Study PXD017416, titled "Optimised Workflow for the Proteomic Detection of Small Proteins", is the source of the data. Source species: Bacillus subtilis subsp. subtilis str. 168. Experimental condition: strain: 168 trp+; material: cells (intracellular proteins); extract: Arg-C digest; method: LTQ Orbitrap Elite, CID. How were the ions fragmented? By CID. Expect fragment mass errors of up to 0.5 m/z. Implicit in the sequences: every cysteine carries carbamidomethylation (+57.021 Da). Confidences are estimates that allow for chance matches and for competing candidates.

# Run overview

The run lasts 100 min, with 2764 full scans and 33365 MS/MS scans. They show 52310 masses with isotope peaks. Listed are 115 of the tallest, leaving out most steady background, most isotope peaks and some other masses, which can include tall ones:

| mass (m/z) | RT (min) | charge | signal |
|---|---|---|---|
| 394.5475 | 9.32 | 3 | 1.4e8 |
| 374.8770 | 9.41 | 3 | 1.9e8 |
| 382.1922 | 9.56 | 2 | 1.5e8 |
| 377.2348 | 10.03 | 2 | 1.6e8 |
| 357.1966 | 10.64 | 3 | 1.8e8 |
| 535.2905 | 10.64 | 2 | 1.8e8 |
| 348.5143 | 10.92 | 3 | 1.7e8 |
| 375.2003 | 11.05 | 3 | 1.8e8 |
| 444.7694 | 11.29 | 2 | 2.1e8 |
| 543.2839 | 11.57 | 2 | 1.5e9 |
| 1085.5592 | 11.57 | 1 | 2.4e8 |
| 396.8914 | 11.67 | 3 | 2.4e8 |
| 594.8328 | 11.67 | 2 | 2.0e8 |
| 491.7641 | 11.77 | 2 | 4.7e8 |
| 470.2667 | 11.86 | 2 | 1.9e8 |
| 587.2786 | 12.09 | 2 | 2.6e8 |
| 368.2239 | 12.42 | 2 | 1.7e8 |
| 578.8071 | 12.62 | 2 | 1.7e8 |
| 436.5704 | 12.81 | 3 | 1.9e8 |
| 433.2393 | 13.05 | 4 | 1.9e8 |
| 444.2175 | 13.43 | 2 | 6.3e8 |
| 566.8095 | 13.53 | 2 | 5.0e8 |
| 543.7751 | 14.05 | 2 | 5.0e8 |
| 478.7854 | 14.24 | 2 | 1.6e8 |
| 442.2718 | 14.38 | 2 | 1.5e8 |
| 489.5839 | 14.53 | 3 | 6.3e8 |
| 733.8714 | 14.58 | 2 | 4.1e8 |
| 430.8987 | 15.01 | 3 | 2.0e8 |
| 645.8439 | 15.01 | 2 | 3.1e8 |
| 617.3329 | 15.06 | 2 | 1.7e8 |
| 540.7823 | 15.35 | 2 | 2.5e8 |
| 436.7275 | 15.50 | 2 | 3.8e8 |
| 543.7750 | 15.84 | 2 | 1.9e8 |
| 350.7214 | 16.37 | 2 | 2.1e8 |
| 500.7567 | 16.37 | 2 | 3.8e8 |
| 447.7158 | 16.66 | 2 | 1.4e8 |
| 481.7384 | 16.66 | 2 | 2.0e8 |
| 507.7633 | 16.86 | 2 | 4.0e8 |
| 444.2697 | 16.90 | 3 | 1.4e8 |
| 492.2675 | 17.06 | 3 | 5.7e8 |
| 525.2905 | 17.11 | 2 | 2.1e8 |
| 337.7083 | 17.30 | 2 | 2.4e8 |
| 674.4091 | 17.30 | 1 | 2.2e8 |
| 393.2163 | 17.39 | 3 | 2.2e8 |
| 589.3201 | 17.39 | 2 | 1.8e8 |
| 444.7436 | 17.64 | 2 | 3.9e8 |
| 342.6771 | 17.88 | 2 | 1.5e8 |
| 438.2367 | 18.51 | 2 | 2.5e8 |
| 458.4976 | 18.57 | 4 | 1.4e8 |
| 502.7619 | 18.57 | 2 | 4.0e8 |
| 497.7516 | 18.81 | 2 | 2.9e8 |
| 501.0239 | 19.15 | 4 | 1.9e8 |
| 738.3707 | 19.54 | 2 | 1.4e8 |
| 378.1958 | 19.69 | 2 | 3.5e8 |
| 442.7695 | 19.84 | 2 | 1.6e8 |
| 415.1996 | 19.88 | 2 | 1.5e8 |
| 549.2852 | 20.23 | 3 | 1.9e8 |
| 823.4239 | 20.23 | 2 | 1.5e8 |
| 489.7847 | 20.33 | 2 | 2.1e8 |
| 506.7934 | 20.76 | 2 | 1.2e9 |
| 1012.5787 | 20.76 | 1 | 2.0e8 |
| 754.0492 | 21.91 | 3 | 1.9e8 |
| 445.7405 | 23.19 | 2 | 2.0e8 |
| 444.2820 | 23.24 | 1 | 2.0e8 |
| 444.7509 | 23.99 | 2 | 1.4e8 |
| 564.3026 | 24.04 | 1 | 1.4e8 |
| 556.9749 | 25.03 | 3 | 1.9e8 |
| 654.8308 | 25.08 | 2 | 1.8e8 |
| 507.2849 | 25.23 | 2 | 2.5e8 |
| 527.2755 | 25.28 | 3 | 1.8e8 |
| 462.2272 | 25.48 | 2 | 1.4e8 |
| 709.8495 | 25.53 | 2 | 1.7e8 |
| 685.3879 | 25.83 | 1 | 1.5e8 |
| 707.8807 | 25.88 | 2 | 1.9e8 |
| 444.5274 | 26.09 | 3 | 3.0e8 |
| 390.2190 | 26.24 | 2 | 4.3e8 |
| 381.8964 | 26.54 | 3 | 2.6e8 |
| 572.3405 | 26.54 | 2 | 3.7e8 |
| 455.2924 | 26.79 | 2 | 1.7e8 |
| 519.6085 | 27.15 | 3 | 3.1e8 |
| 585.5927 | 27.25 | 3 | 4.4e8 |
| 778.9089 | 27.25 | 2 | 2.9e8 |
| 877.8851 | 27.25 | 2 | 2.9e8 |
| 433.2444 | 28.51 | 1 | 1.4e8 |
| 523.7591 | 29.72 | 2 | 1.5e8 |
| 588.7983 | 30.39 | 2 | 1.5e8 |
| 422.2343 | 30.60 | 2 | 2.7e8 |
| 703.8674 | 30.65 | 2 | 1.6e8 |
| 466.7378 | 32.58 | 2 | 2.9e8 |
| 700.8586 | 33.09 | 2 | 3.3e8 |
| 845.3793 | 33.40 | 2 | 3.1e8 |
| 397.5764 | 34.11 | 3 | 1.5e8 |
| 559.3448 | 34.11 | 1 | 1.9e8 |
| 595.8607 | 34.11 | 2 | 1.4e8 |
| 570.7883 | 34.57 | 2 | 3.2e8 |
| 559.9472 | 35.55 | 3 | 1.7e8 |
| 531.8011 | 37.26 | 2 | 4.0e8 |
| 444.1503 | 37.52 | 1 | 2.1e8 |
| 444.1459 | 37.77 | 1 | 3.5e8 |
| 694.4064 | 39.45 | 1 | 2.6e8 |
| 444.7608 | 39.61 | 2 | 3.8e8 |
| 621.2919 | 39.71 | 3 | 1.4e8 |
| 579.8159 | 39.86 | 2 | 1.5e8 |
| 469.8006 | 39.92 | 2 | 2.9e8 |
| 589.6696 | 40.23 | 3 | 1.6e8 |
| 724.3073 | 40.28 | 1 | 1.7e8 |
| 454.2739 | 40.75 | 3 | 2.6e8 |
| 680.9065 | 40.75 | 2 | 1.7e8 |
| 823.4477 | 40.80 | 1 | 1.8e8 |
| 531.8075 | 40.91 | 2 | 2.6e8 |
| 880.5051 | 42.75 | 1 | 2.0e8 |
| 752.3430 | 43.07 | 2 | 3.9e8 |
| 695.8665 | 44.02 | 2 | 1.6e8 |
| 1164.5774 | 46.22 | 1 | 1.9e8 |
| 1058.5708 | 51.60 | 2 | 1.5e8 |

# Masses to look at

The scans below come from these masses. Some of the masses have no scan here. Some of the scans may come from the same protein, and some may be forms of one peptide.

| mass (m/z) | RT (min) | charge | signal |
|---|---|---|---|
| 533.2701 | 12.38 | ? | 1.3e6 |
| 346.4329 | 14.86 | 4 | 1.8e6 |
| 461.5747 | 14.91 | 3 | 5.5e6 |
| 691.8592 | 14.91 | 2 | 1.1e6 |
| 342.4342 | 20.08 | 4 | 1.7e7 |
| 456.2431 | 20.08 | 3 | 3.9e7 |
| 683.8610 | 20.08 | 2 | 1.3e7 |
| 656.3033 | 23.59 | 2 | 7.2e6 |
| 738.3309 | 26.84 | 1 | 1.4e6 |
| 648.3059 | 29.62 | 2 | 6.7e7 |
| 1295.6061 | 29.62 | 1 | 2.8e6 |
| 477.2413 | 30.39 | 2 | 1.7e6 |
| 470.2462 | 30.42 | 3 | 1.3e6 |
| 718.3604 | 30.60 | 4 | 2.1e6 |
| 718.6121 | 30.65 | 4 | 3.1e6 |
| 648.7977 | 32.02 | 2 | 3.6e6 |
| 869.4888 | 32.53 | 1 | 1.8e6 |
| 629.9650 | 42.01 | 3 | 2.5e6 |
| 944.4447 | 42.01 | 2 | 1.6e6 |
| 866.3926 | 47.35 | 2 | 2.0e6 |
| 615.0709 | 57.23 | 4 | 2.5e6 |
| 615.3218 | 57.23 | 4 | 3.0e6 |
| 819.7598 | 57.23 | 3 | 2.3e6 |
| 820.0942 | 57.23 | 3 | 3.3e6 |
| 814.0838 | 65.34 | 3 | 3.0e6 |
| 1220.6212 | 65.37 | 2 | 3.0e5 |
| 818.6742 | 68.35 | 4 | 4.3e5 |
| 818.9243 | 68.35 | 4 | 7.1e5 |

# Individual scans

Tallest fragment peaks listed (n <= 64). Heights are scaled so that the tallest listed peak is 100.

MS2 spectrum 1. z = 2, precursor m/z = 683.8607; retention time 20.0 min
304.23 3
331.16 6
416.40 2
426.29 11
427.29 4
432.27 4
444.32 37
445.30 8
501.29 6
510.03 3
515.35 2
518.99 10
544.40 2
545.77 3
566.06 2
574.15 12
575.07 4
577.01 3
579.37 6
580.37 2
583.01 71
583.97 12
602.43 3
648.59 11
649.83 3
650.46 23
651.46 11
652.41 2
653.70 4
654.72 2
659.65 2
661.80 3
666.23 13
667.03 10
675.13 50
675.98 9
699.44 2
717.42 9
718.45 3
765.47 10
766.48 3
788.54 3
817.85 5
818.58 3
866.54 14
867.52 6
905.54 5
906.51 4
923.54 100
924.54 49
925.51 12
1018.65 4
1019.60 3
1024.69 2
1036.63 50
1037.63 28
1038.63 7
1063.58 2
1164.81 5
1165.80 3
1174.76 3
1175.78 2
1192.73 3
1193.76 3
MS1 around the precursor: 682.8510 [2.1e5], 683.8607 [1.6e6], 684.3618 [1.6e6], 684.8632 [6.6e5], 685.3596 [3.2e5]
Assignments:
ion	m/z
y2	304.23
y3	432.27
y4	579.37
y5	650.46
y6	765.47
y7	866.54
y8	923.54
y9	1036.63
y9++	518.99
y10++	583.01
y11++	648.59
b3	331.16
b4	444.32
b5	501.29
b6	602.43
b7	717.42
b8	788.54
b10	1063.58
b11	1192.73
y8-H2O	905.54
y9-H2O	1018.65
b4-H2O	426.29
b7-H2O	699.44
b11-H2O	1174.76
p-H2O++	675.13
b4 M+1	445.30
y4 M+1	580.37
y5 M+1	651.46
b7 M+1	718.45
y6 M+1	766.48
y7 M+1	867.52
y8 M+1	924.54
y9 M+1	1037.63
b11 M+1	1193.76
Peptide call: AMKIGTDAFKER
ID confidence: 0.99
From: Lactate utilization protein B (lutB, O07021)

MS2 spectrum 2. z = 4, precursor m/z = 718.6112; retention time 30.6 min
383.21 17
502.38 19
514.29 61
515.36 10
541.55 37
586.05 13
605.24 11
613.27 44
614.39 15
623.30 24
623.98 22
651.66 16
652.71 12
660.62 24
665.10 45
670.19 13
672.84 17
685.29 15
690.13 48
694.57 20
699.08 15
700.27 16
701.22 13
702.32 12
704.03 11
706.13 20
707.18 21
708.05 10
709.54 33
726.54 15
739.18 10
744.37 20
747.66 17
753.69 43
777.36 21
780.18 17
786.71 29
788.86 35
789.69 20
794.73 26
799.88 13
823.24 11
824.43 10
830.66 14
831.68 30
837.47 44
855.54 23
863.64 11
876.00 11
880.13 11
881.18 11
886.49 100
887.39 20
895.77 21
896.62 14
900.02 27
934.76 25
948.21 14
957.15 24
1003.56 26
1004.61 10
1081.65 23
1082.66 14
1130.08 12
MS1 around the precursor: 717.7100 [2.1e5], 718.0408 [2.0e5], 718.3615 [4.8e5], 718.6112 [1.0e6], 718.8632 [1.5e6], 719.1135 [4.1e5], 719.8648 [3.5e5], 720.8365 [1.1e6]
Assignments:
ion	m/z
y3	383.21
y4	514.29
y5	613.27
y6	726.54
y7	855.54
y9	1081.65
y9++	541.55
y11++	670.19
y13++	788.86
y15++	934.76
b8	1003.56
b8++	502.38
b13++	831.68
b14++	895.77
b18+++	753.69
y20+++ or y7-H2O	837.47
y21+++ or b14-H2O++	886.49
y4 M+1	515.36
y5 M+1	614.39
b8 M+1	1004.61
y9 M+1	1082.66
Peptide call: DVFKERLDYQHTEKPEELVMHAR isolated at M+1
ID confidence: 0.80
Could also be: DVFKERLDYQ[Deamidated]HTEKPEELVMHAR (0.20)
The 1 Da shift has two readings: isotope or deamidation.
From: Lactate utilization protein B (lutB, O07021)

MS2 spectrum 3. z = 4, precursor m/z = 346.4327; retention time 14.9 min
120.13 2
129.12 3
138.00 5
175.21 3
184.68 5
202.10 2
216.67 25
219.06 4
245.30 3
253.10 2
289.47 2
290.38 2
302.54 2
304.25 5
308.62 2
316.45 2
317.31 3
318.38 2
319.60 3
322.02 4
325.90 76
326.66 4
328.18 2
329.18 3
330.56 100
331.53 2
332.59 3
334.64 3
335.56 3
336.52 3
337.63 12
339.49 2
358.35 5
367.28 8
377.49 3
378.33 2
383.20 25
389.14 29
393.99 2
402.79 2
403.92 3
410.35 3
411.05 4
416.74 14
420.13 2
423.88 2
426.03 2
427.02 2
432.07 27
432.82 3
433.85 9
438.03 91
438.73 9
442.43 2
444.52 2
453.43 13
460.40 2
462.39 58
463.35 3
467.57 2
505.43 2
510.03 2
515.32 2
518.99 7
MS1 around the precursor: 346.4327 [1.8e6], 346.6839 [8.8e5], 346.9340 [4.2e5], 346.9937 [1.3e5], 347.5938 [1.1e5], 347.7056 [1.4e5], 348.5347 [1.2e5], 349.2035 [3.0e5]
Assignments:
ion	m/z
y1	175.21
y2	304.25
y3++	216.67
y5++	325.90
y6++	383.20
y7++	433.85
y8++	462.39
y10+++	389.14
y11+++	438.03
b2	219.06
y8-H2O++	453.43
y3 or y11-H2O+++	432.07
Peptide call: AM[Oxidation]KIGTDAFKER
ID confidence: 0.99
From: Lactate utilization protein B (lutB, O07021)

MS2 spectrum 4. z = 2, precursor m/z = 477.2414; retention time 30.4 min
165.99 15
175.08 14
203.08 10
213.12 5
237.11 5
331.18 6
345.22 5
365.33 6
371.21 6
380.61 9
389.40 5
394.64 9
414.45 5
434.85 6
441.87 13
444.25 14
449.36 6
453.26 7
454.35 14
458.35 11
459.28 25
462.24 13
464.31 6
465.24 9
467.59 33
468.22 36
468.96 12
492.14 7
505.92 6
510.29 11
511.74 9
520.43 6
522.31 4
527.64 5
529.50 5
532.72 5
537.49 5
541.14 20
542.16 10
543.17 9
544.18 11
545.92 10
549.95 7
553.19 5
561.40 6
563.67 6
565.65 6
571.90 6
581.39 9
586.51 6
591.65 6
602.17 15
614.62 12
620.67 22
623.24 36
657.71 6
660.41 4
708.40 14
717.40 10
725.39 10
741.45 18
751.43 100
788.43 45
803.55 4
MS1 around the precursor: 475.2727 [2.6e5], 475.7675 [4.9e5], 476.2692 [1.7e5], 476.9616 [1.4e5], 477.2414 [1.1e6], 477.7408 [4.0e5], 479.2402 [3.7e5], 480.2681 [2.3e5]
Compared with scan 1, this peptide measures about 413.24 Da lighter. The peaks in common include scan 1's b3, b4, b7 and b8. Moved by the same mass: that scan's y4 to 165.99 (y1 here), y5 to 237.11 (y2 here), y7 to 453.26 (y4 here), y8 to 510.29 (y5 here), y9 to 623.24 (y6 here).
Assignments:
ion	m/z
y1	165.99
y2	237.11
y4	453.26
y5	510.29
y6	623.24
y7	751.43
y8++	441.87
b2	203.08
b3	331.18
b4	444.25
b7	717.40
b8	788.43
y5-H2O	492.14
a2	175.08
p-H2O++	468.22
Peptide call: AMKIGTDAF
ID confidence: 0.99
From: Lactate utilization protein B (lutB, O07021)

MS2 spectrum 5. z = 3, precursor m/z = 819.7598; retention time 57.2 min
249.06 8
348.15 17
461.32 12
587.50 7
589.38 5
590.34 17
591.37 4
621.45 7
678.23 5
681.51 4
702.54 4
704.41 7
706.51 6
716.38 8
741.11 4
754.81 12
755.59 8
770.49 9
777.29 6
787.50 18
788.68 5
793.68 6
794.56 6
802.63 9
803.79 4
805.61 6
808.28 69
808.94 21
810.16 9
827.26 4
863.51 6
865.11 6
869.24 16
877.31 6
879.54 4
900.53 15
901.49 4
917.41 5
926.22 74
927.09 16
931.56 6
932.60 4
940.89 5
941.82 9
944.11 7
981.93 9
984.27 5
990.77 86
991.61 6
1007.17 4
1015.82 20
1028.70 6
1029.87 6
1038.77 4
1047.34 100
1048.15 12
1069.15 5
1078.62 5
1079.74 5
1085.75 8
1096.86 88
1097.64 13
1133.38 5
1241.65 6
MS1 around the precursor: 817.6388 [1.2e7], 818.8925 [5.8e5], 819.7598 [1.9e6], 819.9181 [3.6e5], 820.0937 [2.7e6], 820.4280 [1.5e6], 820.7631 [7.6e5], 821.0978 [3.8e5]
Assignments:
ion	m/z
y5	587.50
y6	716.38
y7	787.50
y8	900.53
y9	1028.70
y10	1085.75
y12++	681.51
y13++	754.81
y15++	869.24
y16++	926.22
y17++	990.77
y18++	1047.34
y19++	1096.86
b2-NH3	249.06
b3-NH3	348.15
b4-NH3	461.32
b5-H2O	589.38
b5-NH3	590.34
b6-NH3	704.41
b8-H2O	931.56
b10-H2O	1241.65
y7-NH3 or b13-H2O++	770.49
b5-NH3 M+1	591.37
y7 M+1	788.68
y8 M+1	901.49
Peptide call: QHVLENLDFYLGQLAENVAKR
ID confidence: 0.99
From: Lactate utilization protein B (lutB, O07021)

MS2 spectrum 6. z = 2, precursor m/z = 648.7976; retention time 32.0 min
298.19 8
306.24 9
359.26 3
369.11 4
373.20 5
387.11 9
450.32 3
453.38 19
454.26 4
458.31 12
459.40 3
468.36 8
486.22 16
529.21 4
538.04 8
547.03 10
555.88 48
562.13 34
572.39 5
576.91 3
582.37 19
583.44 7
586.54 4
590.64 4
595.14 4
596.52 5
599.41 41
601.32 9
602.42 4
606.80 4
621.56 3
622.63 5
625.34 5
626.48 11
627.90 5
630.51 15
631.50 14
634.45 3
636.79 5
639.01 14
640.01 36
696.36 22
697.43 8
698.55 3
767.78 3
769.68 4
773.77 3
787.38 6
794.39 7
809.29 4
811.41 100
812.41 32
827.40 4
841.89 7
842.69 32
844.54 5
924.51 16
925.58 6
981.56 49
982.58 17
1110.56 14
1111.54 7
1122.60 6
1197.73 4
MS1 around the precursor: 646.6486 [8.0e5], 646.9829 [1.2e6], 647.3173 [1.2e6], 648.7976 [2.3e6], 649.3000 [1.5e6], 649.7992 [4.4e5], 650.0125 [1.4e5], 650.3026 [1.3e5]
Assignments:
ion	m/z
y2	306.24
y3	453.38
y4	582.37
y5	696.36
y6	811.41
y7	924.51
y8	981.56
y9	1110.56
y9++	555.88
y10	1197.73
y10++	599.41
b4	373.20
b5	486.22
b6	601.32
b8	844.54
b10	1122.60
y6-NH3	794.39
y9-H2O++	547.03
b3-H2O	298.19
b5-H2O	468.36
b8-NH3	827.40
a5	458.31
p-H2O++	640.01
y3 M+1	454.26
b6 M+1	602.42
y6 M+1	812.41
y7 M+1	925.58
y8 M+1	982.58
y9 M+1	1111.54
Peptide call: VSQ[Deamidated]GIDNEFMR
ID confidence: 0.99
From: Lactate utilization protein B (lutB, O07021)

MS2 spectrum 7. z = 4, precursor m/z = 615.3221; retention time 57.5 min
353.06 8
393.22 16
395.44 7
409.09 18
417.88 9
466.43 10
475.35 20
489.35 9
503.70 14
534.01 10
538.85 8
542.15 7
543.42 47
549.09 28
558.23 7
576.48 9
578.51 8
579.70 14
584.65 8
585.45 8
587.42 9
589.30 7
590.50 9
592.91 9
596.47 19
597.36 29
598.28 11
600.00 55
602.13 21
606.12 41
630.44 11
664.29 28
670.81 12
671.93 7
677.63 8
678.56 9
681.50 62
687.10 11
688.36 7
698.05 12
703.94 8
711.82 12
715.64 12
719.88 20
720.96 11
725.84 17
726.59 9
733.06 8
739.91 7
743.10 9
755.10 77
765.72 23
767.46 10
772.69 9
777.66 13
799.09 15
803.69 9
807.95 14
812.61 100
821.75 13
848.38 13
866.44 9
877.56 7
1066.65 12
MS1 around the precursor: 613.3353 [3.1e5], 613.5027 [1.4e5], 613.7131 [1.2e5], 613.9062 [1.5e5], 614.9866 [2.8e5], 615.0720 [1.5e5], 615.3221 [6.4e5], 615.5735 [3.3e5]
Assignments:
ion	m/z
y5	587.42
y10++	543.42
y11++	600.00
y12++	681.50
y13++	755.10
y14++	812.61
y14+++	542.15
b7++	417.88
b8++	475.35
b10++	630.44
b11++	687.10
b12++	715.64
b5-H2O	589.30
Peptide call: QHVLENLDFYLGQLAENVAKR isolated at M+1
ID confidence: 0.80
Could also be: QHVLEN[Deamidated]LDFYLGQLAENVAKR (0.05)
The 1 Da shift has two readings: isotope or deamidation.
From: Lactate utilization protein B (lutB, O07021)

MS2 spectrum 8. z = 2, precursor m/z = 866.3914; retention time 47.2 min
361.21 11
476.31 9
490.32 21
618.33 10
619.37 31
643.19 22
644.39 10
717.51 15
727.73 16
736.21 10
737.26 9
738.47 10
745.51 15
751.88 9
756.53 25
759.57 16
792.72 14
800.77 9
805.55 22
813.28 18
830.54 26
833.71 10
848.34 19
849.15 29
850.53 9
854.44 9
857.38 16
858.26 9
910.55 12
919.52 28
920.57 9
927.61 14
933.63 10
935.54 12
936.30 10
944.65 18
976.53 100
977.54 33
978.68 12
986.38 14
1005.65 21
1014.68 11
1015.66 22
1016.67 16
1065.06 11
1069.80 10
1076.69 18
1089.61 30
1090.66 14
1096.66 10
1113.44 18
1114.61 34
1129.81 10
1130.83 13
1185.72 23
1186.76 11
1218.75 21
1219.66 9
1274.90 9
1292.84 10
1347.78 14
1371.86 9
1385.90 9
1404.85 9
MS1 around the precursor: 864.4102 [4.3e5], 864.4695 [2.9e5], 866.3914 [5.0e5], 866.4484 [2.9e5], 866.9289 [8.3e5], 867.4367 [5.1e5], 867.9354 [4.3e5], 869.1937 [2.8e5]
Assignments:
ion	m/z
y2	361.21
y3	490.32
y4	619.37
y5	805.55
y6	919.52
y7	976.53
y8	1089.61
y9	1218.75
y10	1347.78
y12++	745.51
b6	643.19
b7	756.53
b9	927.61
b10	1113.44
b12	1371.86
b7-H2O	738.47
b9-NH3	910.55
b10-NH3	1096.66
p-H2O++	857.38
b6 M+1	644.39
y6 M+1	920.57
y7 M+1	977.54
y8 M+1	1090.66
y9 M+1	1219.66
Peptide call: LEAAEELGNWEEWR
ID confidence: 0.99
From: Lactate utilization protein B (lutB, O07021)

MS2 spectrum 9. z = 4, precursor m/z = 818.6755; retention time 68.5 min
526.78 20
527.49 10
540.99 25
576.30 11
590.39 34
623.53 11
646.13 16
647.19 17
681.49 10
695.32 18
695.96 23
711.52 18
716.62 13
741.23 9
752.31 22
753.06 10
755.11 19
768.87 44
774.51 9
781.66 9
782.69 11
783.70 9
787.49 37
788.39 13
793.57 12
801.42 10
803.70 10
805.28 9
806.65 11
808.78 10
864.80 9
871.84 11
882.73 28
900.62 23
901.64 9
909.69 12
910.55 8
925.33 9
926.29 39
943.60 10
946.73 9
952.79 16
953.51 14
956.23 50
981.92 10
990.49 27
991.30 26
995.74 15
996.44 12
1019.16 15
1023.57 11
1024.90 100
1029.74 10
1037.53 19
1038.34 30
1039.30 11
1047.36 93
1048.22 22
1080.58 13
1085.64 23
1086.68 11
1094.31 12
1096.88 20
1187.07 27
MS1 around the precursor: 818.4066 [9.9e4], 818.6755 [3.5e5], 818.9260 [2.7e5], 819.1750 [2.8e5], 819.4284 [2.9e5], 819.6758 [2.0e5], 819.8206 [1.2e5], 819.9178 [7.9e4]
Against scan 5, this peptide measures about 814.42 Da heavier. The peaks in common include scan 5's y6, y7, y8, y10, y16++, y18++ and y19++.
Assignments:
ion	m/z
y6	716.62
y7	787.49
y8	900.62
y10	1085.64
y16++	926.29
y18++	1047.36
y19++	1096.88
y26+++	1024.90
b8	943.60
b9	1080.58
b9++	540.99
b10++	590.39
b12++	711.52
b13++	768.87
b15++	882.73
b16++	956.23
b17++	1037.53
b18++	1094.31
y7 M+1	788.39
y8 M+1	901.64
y10 M+1	1086.68
Peptide call: SLSEEIRQHVLENLDFYLGQLAENVAKR
ID confidence: 0.99
From: Lactate utilization protein B (lutB, O07021)

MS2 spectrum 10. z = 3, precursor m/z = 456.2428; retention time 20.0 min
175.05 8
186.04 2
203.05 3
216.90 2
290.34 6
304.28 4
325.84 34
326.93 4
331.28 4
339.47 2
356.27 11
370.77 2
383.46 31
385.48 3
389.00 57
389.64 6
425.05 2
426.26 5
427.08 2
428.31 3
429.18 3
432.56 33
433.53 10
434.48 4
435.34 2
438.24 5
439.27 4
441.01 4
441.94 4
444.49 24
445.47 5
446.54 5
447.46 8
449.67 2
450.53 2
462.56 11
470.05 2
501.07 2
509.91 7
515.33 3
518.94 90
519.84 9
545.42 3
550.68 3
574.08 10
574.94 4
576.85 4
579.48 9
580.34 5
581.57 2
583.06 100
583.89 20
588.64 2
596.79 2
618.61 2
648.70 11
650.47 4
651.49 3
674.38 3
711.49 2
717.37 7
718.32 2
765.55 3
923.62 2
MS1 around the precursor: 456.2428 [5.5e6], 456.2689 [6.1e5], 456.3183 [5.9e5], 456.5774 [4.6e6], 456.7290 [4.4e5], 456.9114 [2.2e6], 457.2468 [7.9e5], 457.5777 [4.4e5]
Same neutral mass as scan 1, at another charge and at about the same time. Shared peaks include scan 1's y3, y4, y5, y6, y8, y9++, y10++ and y11++.
Assignments:
ion	m/z
y2	304.28
y3	432.56
y4	579.48
y5	650.47
y5++	325.84
y6	765.55
y6++	383.46
y8	923.62
y8++	462.56
y9++	518.94
y10++	583.06
y10+++	389.00
y11++	648.70
b3	331.28
b4	444.49
b7	717.37
y10-H2O++	574.08
y3 M+1	433.53
b4 M+1	445.47
b7 M+1	718.32
Peptide call: AMKIGTDAFKER
ID confidence: 0.99
From: Lactate utilization protein B (lutB, O07021)

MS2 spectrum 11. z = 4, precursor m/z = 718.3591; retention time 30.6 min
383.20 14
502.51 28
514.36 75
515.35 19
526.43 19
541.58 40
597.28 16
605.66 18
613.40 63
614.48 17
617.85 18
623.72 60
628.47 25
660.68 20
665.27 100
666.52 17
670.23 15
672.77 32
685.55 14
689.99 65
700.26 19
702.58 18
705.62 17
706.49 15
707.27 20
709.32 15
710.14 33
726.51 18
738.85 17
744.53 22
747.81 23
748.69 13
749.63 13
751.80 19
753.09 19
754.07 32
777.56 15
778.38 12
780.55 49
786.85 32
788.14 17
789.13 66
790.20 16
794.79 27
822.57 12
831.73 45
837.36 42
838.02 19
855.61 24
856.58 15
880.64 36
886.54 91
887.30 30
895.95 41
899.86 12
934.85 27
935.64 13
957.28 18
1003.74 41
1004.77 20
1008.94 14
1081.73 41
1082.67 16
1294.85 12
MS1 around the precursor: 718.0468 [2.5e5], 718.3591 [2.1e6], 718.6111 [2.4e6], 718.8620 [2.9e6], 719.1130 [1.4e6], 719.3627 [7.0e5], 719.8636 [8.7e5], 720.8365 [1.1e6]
Assignments:
ion	m/z
y4	514.36
y5	613.40
y6	726.51
y7	855.61
y9	1081.73
y9++	541.58
y10++	605.66
y11++	670.23
y13++	789.13
y15++	934.85
y15+++	623.72
y18+++	751.80
y19+++	794.79
y20+++	837.36
b8	1003.74
b8++	502.51
b10	1294.85
b13++	831.73
b16++	1008.94
b16+++	672.77
b19+++	786.85
b22+++	899.86
b13-H2O++	822.57
y21+++ or b14-H2O++	886.54
y4 M+1	515.35
y5 M+1	614.48
y7 M+1	856.58
b8 M+1	1004.77
y9 M+1	1082.67
Peptide call: DVFKERLDYQHTEKPEELVMHAR
ID confidence: 0.99
From: Lactate utilization protein B (lutB, O07021)

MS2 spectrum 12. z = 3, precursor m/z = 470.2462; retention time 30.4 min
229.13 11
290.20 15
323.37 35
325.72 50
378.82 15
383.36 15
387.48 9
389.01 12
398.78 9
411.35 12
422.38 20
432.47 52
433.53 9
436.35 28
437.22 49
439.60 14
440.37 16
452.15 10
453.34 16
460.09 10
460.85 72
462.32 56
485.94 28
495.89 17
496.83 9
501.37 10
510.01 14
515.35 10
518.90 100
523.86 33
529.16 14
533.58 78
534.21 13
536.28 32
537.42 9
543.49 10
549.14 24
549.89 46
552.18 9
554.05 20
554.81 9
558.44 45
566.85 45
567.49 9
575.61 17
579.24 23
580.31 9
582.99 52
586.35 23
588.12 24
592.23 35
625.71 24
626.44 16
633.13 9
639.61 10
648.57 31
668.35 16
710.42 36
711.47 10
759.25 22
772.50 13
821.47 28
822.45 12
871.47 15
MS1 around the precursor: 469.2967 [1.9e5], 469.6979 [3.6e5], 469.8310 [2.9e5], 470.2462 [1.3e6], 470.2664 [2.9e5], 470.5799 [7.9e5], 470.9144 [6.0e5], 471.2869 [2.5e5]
Relative to scan 1, the neutral mass is about 42.01 Da heavier. Shared peaks include scan 1's y4, y9++, y10++ and y11++. Moved by the same mass: that scan's b7 to 759.25.
Assignments:
ion	m/z
y4	579.24
y5++	325.72
y6++	383.36
y8++	462.32
y9++	518.90
y10++	582.99
y11++	648.57
b7	759.25
y3 or y11+++	432.47
y4 M+1	580.31
Peptide call: [Acetyl]-AMKIGTDAFKER
ID confidence: 0.98
From: Lactate utilization protein B (lutB, O07021)

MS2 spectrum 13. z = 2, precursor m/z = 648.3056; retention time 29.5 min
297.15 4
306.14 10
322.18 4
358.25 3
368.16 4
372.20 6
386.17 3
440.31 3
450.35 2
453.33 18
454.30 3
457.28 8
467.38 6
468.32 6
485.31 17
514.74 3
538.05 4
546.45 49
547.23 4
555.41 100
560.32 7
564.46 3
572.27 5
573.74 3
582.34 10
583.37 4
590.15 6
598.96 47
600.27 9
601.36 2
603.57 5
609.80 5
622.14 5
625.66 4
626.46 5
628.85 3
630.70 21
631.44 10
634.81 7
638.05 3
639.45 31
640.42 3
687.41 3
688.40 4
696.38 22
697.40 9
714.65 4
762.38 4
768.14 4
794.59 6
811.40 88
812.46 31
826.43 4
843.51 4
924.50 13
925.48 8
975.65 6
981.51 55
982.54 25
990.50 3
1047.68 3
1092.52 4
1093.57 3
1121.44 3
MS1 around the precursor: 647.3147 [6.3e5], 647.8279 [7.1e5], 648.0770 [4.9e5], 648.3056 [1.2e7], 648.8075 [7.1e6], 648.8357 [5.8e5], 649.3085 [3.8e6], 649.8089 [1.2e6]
Against scan 6, this peptide measures about 0.98 Da lighter. Shared peaks include that scan's y3, y4, y5, y6, y7, y8, y9++ and y10++.
Assignments:
ion	m/z
y2	306.14
y3	453.33
y4	582.34
y5	696.38
y6	811.40
y7	924.50
y8	981.51
y9++	555.41
y10++	598.96
b4	372.20
b5	485.31
b6	600.27
b8	843.51
b9	990.50
y9-NH3	1092.52
y9-H2O++	546.45
b3-H2O	297.15
b5-H2O	467.38
b8-NH3	826.43
p-H2O++	639.45
y3 M+1	454.30
b6 M+1	601.36
y6 M+1	812.46
y7 M+1	925.48
y8 M+1	982.54
Peptide call: VSQGIDNEFMR
ID confidence: 0.99
From: Lactate utilization protein B (lutB, O07021)

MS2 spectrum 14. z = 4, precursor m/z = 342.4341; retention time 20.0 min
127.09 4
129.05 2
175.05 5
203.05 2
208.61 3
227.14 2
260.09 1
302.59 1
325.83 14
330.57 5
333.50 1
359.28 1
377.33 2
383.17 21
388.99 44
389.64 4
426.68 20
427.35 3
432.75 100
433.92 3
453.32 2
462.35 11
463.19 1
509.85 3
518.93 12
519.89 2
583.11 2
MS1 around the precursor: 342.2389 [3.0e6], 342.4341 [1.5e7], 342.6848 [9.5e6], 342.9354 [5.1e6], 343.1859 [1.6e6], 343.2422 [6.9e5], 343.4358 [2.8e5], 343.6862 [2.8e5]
Same neutral mass as scan 10, at another charge and at about the same time. Shared peaks include that scan's y5++, y6++, y8++, y9++ and y10+++.
Assignments:
ion	m/z
y5++	325.83
y6++	383.17
y8++	462.35
y9++	518.93
y10+++	388.99
y11+++	432.75
y8-H2O++	453.32
y9-H2O++	509.85
y11-H2O+++	426.68
Peptide call: AMKIGTDAFKER
ID confidence: 0.99
From: Lactate utilization protein B (lutB, O07021)

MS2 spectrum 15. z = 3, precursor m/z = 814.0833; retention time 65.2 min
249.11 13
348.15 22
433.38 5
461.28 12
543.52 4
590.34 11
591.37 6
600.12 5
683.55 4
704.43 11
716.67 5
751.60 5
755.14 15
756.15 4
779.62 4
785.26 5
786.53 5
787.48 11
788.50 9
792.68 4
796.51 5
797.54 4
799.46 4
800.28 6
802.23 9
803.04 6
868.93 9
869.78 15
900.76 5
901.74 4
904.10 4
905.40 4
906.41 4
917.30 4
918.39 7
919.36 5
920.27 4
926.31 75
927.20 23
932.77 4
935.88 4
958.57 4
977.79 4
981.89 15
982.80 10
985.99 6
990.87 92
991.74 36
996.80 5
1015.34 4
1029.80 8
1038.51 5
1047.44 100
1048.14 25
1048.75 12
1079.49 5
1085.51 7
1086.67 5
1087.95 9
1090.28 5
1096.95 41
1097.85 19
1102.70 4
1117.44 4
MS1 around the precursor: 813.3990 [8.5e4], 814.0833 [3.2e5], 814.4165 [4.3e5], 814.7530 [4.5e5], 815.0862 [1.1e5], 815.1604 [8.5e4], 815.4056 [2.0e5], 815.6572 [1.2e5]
Against scan 5, this peptide measures about 17.03 Da lighter. The peaks in common include scan 5's y7, y13++, y15++, y16++, y17++, y18++ and y19++.
Assignments:
ion	m/z
y7	787.48
y10++	543.52
y11++	600.12
y13++	755.14
y15++	868.93
y16++	926.31
y17++	990.87
y18++	1047.44
y19++	1096.95
b2	249.11
b3	348.15
b4	461.28
b5	590.34
b6	704.43
b9	1079.49
b7-H2O	799.46
b5 M+1	591.37
Peptide call: [Gln->pyro-Glu]-QHVLENLDFYLGQLAENVAKR
ID confidence: 0.99
From: Lactate utilization protein B (lutB, O07021)

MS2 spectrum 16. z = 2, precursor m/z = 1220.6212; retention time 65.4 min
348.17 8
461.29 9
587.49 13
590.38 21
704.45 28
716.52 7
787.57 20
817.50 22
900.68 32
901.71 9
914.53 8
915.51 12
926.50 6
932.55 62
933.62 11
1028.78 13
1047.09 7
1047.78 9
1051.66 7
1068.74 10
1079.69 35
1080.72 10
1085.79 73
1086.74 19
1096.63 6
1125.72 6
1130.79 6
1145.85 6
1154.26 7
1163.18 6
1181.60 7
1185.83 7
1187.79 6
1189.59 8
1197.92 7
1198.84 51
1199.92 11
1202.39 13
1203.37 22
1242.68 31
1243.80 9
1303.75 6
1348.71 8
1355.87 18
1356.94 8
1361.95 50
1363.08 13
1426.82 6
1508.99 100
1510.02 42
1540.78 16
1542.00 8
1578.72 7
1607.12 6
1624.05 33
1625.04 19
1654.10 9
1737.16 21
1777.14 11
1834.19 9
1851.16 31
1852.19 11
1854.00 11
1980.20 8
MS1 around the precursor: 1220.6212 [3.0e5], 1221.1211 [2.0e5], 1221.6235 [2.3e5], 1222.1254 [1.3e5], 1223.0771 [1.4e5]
Same neutral mass as scan 15, in a different charge state and at about the same time. Recurring here: that scan's b3, b4, b5, b6, b9, y7, y18++ and y19++.
Assignments:
ion	m/z
y5	587.49
y6	716.52
y7	787.57
y8	900.68
y9	1028.78
y10	1085.79
y11	1198.84
y12	1361.95
y13	1508.99
y14	1624.05
y15	1737.16
y16	1851.16
y17	1980.20
y18++	1047.09
y19++	1096.63
b3	348.17
b4	461.29
b5	590.38
b6	704.45
b7	817.50
b8	932.55
b9	1079.69
b10	1242.68
b11	1355.87
b13	1540.78
b14	1654.10
b16	1854.00
y10-NH3	1068.74
y16-NH3	1834.19
b8-H2O	914.53
b8-NH3	915.51
a9	1051.66
y8 M+1	901.71
b8 M+1	933.62
b9 M+1	1080.72
y10 M+1	1086.74
y11 M+1	1199.92
b10 M+1	1243.80
b11 M+1	1356.94
y12 M+1	1363.08
y13 M+1	1510.02
y14 M+1	1625.04
y16 M+1	1852.19
Peptide call: [Gln->pyro-Glu]-QHVLENLDFYLGQLAENVAKR
ID confidence: 0.99
From: Lactate utilization protein B (lutB, O07021)

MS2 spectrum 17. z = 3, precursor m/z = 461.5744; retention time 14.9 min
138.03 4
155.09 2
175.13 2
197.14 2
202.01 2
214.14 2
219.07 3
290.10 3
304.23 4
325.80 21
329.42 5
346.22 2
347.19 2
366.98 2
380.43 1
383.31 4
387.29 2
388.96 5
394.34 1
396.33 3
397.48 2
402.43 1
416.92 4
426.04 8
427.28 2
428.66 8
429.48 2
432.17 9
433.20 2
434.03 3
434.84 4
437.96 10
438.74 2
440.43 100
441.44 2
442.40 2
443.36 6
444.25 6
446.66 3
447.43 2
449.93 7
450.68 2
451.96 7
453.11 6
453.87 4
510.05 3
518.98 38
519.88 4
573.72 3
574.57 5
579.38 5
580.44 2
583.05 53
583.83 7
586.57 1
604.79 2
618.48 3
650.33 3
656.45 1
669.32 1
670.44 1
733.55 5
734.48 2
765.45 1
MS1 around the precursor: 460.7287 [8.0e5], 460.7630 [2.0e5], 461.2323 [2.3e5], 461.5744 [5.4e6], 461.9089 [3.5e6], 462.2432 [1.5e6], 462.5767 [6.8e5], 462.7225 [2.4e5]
Same neutral mass as scan 3, in a different charge state and at about the same time. The peaks in common include that scan's b2, y2, y5++ and y11+++.
Assignments:
ion	m/z
y2	304.23
y3	432.17
y4	579.38
y5	650.33
y5++	325.80
y9++	518.98
y10++	583.05
y11+++	437.96
b2	219.07
b3	347.19
b6	618.48
b7	733.55
y3 M+1	433.20
y4 M+1	580.44
b7 M+1	734.48
Peptide call: AM[Oxidation]KIGTDAFKER
ID confidence: 0.99
From: Lactate utilization protein B (lutB, O07021)

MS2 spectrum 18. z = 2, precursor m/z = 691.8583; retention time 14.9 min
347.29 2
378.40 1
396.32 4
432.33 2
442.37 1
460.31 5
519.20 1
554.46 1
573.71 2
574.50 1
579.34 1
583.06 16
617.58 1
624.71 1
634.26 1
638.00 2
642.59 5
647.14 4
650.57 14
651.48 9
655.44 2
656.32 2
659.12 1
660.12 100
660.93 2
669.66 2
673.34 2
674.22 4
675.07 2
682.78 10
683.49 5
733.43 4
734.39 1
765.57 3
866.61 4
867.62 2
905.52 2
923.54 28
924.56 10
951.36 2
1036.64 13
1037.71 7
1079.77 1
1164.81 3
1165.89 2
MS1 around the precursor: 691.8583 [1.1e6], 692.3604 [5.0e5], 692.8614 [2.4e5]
The same neutral mass as scan 17, in a different charge state and at about the same time. Shared peaks include scan 17's b7, y5 and y10++.
Assignments:
ion	m/z
y5	650.57
y6	765.57
y7	866.61
y8	923.54
y9	1036.64
y10	1164.81
y10++	583.06
b4	460.31
b7	733.43
y8-H2O	905.52
p-H2O++	682.78
b7 M+1	734.39
y7 M+1	867.62
y8 M+1	924.56
y9 M+1	1037.71
y10 M+1	1165.89
Peptide call: AM[Oxidation]KIGTDAFKER
ID confidence: 0.99
From: Lactate utilization protein B (lutB, O07021)

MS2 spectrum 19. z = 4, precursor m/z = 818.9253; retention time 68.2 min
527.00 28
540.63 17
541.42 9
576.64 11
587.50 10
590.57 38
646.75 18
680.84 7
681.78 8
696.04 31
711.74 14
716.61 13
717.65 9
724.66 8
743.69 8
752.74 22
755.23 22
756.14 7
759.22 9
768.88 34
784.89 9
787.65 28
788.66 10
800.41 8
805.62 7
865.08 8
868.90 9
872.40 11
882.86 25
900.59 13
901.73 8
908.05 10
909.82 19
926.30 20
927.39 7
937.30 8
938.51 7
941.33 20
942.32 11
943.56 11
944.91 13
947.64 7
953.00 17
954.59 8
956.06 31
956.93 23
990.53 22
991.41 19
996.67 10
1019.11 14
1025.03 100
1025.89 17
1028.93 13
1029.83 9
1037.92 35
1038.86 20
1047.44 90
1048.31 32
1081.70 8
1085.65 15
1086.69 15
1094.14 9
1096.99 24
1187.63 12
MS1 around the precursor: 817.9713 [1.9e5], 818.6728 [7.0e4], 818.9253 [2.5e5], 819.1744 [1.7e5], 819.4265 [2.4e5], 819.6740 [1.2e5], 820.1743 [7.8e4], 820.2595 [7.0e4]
Relative to scan 9, this peptide measures about 1.00 Da heavier. Shared peaks include that scan's b13++, b15++, b17++, y8, y10, y18++, y19++ and y26+++.
Assignments:
ion	m/z
y5	587.50
y8	900.59
y10	1085.65
y15++	868.90
y18++	1047.44
y19++	1096.99
y26+++	1025.03
b8	943.56
b10++	590.57
b13++	768.88
b15++	882.86
b17++	1037.92
b16-H2O++	947.64
y8 M+1	901.73
Peptide call: SLSEEIRQHVLEN[Deamidated]LDFYLGQLAENVAKR
ID confidence: 0.70
Could also be: SLSEEIRQHVLENLDFYLGQLAENVAKR isolated at M+1 (0.10)
The 1 Da shift has two readings: isotope or deamidation.
From: Lactate utilization protein B (lutB, O07021)

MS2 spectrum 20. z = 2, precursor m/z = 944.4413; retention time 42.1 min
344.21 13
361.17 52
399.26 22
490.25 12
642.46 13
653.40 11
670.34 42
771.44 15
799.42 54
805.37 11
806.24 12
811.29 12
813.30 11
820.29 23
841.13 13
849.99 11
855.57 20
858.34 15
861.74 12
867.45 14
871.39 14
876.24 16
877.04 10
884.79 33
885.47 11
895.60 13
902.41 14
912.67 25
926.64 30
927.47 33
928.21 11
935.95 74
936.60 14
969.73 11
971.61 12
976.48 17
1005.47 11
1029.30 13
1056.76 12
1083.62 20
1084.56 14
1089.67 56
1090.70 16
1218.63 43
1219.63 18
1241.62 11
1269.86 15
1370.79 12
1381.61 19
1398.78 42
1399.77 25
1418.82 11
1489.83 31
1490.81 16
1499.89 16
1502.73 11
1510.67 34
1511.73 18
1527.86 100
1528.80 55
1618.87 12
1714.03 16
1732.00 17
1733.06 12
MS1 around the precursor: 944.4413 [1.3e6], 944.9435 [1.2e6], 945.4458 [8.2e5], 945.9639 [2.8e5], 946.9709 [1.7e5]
Against scan 8, this peptide measures about 156.10 Da heavier. The peaks in common include scan 8's y2, y3, y5, y7, y8 and y9. Shifted by that mass: scan 8's b6 to 799.42 (b7 here), b7 to 912.67 (b8 here), b9 to 1083.62 (b10 here), b10 to 1269.86 (b11 here), b12 to 1527.86 (b13 here).
Assignments:
ion	m/z
y2	361.17
y3	490.25
y5	805.37
y7	976.48
y8	1089.67
y9	1218.63
y11	1418.82
y12	1489.83
y13	1618.87
y14	1732.00
b3	399.26
b6	670.34
b7	799.42
b8	912.67
b9	969.73
b10	1083.62
b11	1269.86
b12	1398.78
b13	1527.86
y2-NH3	344.21
y6-NH3	902.41
b6-NH3	653.40
b8-NH3	895.60
b12-NH3	1381.61
b13-NH3	1510.67
a6	642.46
a12	1370.79
p-H2O++	935.95
b10 M+1	1084.56
y8 M+1	1090.70
y9 M+1	1219.63
b12 M+1	1399.77
y12 M+1	1490.81
b13-NH3 M+1	1511.73
b13 M+1	1528.80
y14 M+1	1733.06
Peptide call: RLEAAEELGNWEEWR
ID confidence: 0.99
From: Lactate utilization protein B (lutB, O07021)

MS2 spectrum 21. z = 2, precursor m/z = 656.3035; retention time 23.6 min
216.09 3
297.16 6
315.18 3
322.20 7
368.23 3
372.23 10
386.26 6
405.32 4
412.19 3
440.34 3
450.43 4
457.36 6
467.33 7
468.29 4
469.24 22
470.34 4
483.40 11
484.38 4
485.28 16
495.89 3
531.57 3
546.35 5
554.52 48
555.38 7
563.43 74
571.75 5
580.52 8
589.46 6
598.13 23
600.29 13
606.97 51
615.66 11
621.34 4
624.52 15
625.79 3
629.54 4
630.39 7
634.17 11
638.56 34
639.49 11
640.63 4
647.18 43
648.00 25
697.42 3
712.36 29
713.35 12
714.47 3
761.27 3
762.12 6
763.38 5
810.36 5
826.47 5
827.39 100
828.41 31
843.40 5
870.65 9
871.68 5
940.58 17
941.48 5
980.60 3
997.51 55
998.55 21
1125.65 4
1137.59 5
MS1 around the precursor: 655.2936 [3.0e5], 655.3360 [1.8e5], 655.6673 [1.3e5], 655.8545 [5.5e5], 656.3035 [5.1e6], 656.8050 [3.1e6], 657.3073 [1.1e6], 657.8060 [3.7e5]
Relative to scan 13, this peptide measures about 16.00 Da heavier. Recurring here: that scan's b4, b5, b6 and b8. Shifted by that mass: scan 13's y2 to 322.20, y3 to 469.24, y5 to 712.36, y6 to 827.39, y7 to 940.58.
Assignments:
ion	m/z
y2	322.20
y3	469.24
y5	712.36
y6	827.39
y7	940.58
y8	997.51
y9	1125.65
y9++	563.43
y10++	606.97
b3	315.18
b4	372.23
b5	485.28
b6	600.29
b8	843.40
b10	1137.59
y6-NH3	810.36
y9-H2O++	554.52
b3-H2O	297.16
b5-H2O	467.33
b7-NH3	697.42
b8-NH3	826.47
a5	457.36
p-H2O++	647.18
y3 M+1	470.34
y5 M+1	713.35
y6 M+1	828.41
y7 M+1	941.48
y8 M+1	998.55
Peptide call: VSQGIDNEFM[Oxidation]R
ID confidence: 0.99
From: Lactate utilization protein B (lutB, O07021)

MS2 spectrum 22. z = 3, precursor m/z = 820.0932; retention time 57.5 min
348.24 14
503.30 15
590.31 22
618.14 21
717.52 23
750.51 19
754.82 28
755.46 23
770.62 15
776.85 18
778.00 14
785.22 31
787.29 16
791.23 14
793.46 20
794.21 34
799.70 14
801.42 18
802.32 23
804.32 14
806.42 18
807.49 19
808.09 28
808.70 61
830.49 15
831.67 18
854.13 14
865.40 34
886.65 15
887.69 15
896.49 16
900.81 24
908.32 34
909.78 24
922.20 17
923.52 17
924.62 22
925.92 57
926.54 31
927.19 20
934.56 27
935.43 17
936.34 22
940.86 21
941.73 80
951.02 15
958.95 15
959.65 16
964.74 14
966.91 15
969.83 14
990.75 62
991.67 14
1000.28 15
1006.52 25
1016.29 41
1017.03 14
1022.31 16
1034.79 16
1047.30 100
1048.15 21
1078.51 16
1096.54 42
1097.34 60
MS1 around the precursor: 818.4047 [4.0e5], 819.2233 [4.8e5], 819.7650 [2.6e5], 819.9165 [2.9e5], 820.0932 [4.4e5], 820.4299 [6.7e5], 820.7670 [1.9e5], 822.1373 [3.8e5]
Assignments:
ion	m/z
y7	787.29
y13++	754.82
y16++	925.92
y17++	990.75
y18++	1047.30
y19++	1096.54
b19++	1078.51
b3-H2O	348.24
b5-H2O	590.31
Peptide call: Q[Deamidated]HVLENLDFYLGQLAENVAKR
ID confidence: 0.35
Could also be: QHVLENLDFYLGQLAENVAKR isolated at M+1 (0.15); QHVLENLDFYLGQ[Deamidated]LAENVAKR (0.05)
The 1 Da shift has two readings: isotope or deamidation.
From: Lactate utilization protein B (lutB, O07021), if the peptide is right

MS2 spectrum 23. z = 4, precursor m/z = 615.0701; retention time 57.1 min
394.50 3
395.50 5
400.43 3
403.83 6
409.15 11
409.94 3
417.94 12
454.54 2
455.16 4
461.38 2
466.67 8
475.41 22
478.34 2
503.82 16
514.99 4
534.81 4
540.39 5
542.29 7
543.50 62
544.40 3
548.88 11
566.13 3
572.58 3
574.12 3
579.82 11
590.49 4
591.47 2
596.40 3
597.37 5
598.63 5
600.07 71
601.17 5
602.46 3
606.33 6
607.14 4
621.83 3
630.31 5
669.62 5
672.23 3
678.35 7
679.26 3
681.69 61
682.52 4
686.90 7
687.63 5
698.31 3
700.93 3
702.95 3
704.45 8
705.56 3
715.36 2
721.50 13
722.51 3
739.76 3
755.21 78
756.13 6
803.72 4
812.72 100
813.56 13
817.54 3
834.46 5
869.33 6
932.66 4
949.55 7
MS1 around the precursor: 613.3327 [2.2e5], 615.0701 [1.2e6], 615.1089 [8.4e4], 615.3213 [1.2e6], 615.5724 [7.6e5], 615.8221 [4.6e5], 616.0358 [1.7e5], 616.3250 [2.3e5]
Compared with scan 15, this peptide measures about 17.02 Da heavier. Shared peaks include that scan's y10++, y11++ and y13++. Shifted by that mass: scan 15's b4 to 478.34, b6 to 721.50.
Assignments:
ion	m/z
y10++	543.50
y11++	600.07
y12++	681.69
y13++	755.21
y13+++	503.82
y14++	812.72
y15+++	579.82
b4	478.34
b6	721.50
b7	834.46
b7++	417.94
b8	949.55
b8++	475.41
b9++	548.88
b6 M+1	722.51
Peptide call: QHVLENLDFYLGQLAENVAKR
ID confidence: 0.99
From: Lactate utilization protein B (lutB, O07021)

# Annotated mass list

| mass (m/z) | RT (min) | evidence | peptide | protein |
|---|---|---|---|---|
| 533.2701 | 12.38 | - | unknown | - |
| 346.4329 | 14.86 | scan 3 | AM[Oxidation]KIGTDAFKER | lutB |
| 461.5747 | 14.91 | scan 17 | AM[Oxidation]KIGTDAFKER | lutB |
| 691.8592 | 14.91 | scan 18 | AM[Oxidation]KIGTDAFKER | lutB |
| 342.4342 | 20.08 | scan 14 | AMKIGTDAFKER | lutB |
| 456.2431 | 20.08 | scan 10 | AMKIGTDAFKER | lutB |
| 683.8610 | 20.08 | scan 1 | AMKIGTDAFKER | lutB |
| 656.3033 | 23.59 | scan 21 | VSQGIDNEFM[Oxidation]R | lutB |
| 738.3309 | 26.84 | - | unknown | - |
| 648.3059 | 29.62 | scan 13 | VSQGIDNEFMR | lutB |
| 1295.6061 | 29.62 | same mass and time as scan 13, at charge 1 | VSQGIDNEFMR | lutB |
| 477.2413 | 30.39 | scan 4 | AMKIGTDAF | lutB |
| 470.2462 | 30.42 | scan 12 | [Acetyl]-AMKIGTDAFKER | lutB |
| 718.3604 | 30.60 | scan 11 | DVFKERLDYQHTEKPEELVMHAR | lutB |
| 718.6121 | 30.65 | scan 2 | DVFKERLDYQHTEKPEELVMHAR isolated at M+1 (uncertain) | lutB |
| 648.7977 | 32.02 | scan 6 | VSQ[Deamidated]GIDNEFMR | lutB |
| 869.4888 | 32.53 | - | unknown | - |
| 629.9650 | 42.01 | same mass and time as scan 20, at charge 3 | RLEAAEELGNWEEWR | lutB |
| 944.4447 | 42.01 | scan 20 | RLEAAEELGNWEEWR | lutB |
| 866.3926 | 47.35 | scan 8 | LEAAEELGNWEEWR | lutB |
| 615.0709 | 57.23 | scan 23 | QHVLENLDFYLGQLAENVAKR | lutB |
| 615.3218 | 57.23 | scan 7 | QHVLENLDFYLGQLAENVAKR isolated at M+1 (uncertain) | lutB |
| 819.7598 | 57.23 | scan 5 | QHVLENLDFYLGQLAENVAKR | lutB |
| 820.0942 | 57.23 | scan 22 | Q[Deamidated]HVLENLDFYLGQLAENVAKR (only a guess) | lutB, if the peptide is right |
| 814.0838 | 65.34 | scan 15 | [Gln->pyro-Glu]-QHVLENLDFYLGQLAENVAKR | lutB |
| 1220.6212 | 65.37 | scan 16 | [Gln->pyro-Glu]-QHVLENLDFYLGQLAENVAKR | lutB |
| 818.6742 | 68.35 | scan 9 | SLSEEIRQHVLENLDFYLGQLAENVAKR | lutB |
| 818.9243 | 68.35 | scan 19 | SLSEEIRQHVLEN[Deamidated]LDFYLGQLAENVAKR (uncertain) | lutB |

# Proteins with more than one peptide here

- Scans 1, 2, 3, 4, 5, 6, 7, 8, 9, 10, 11, 12, 13, 14, 15, 16, 17, 18, 19, 20, 21 and 23: 8 peptides of Lactate utilization protein B (lutB, O07021). These scans cover residues 2-24, 38-80 and 168-190 of its 479 residues. Scan 22 may belong here too.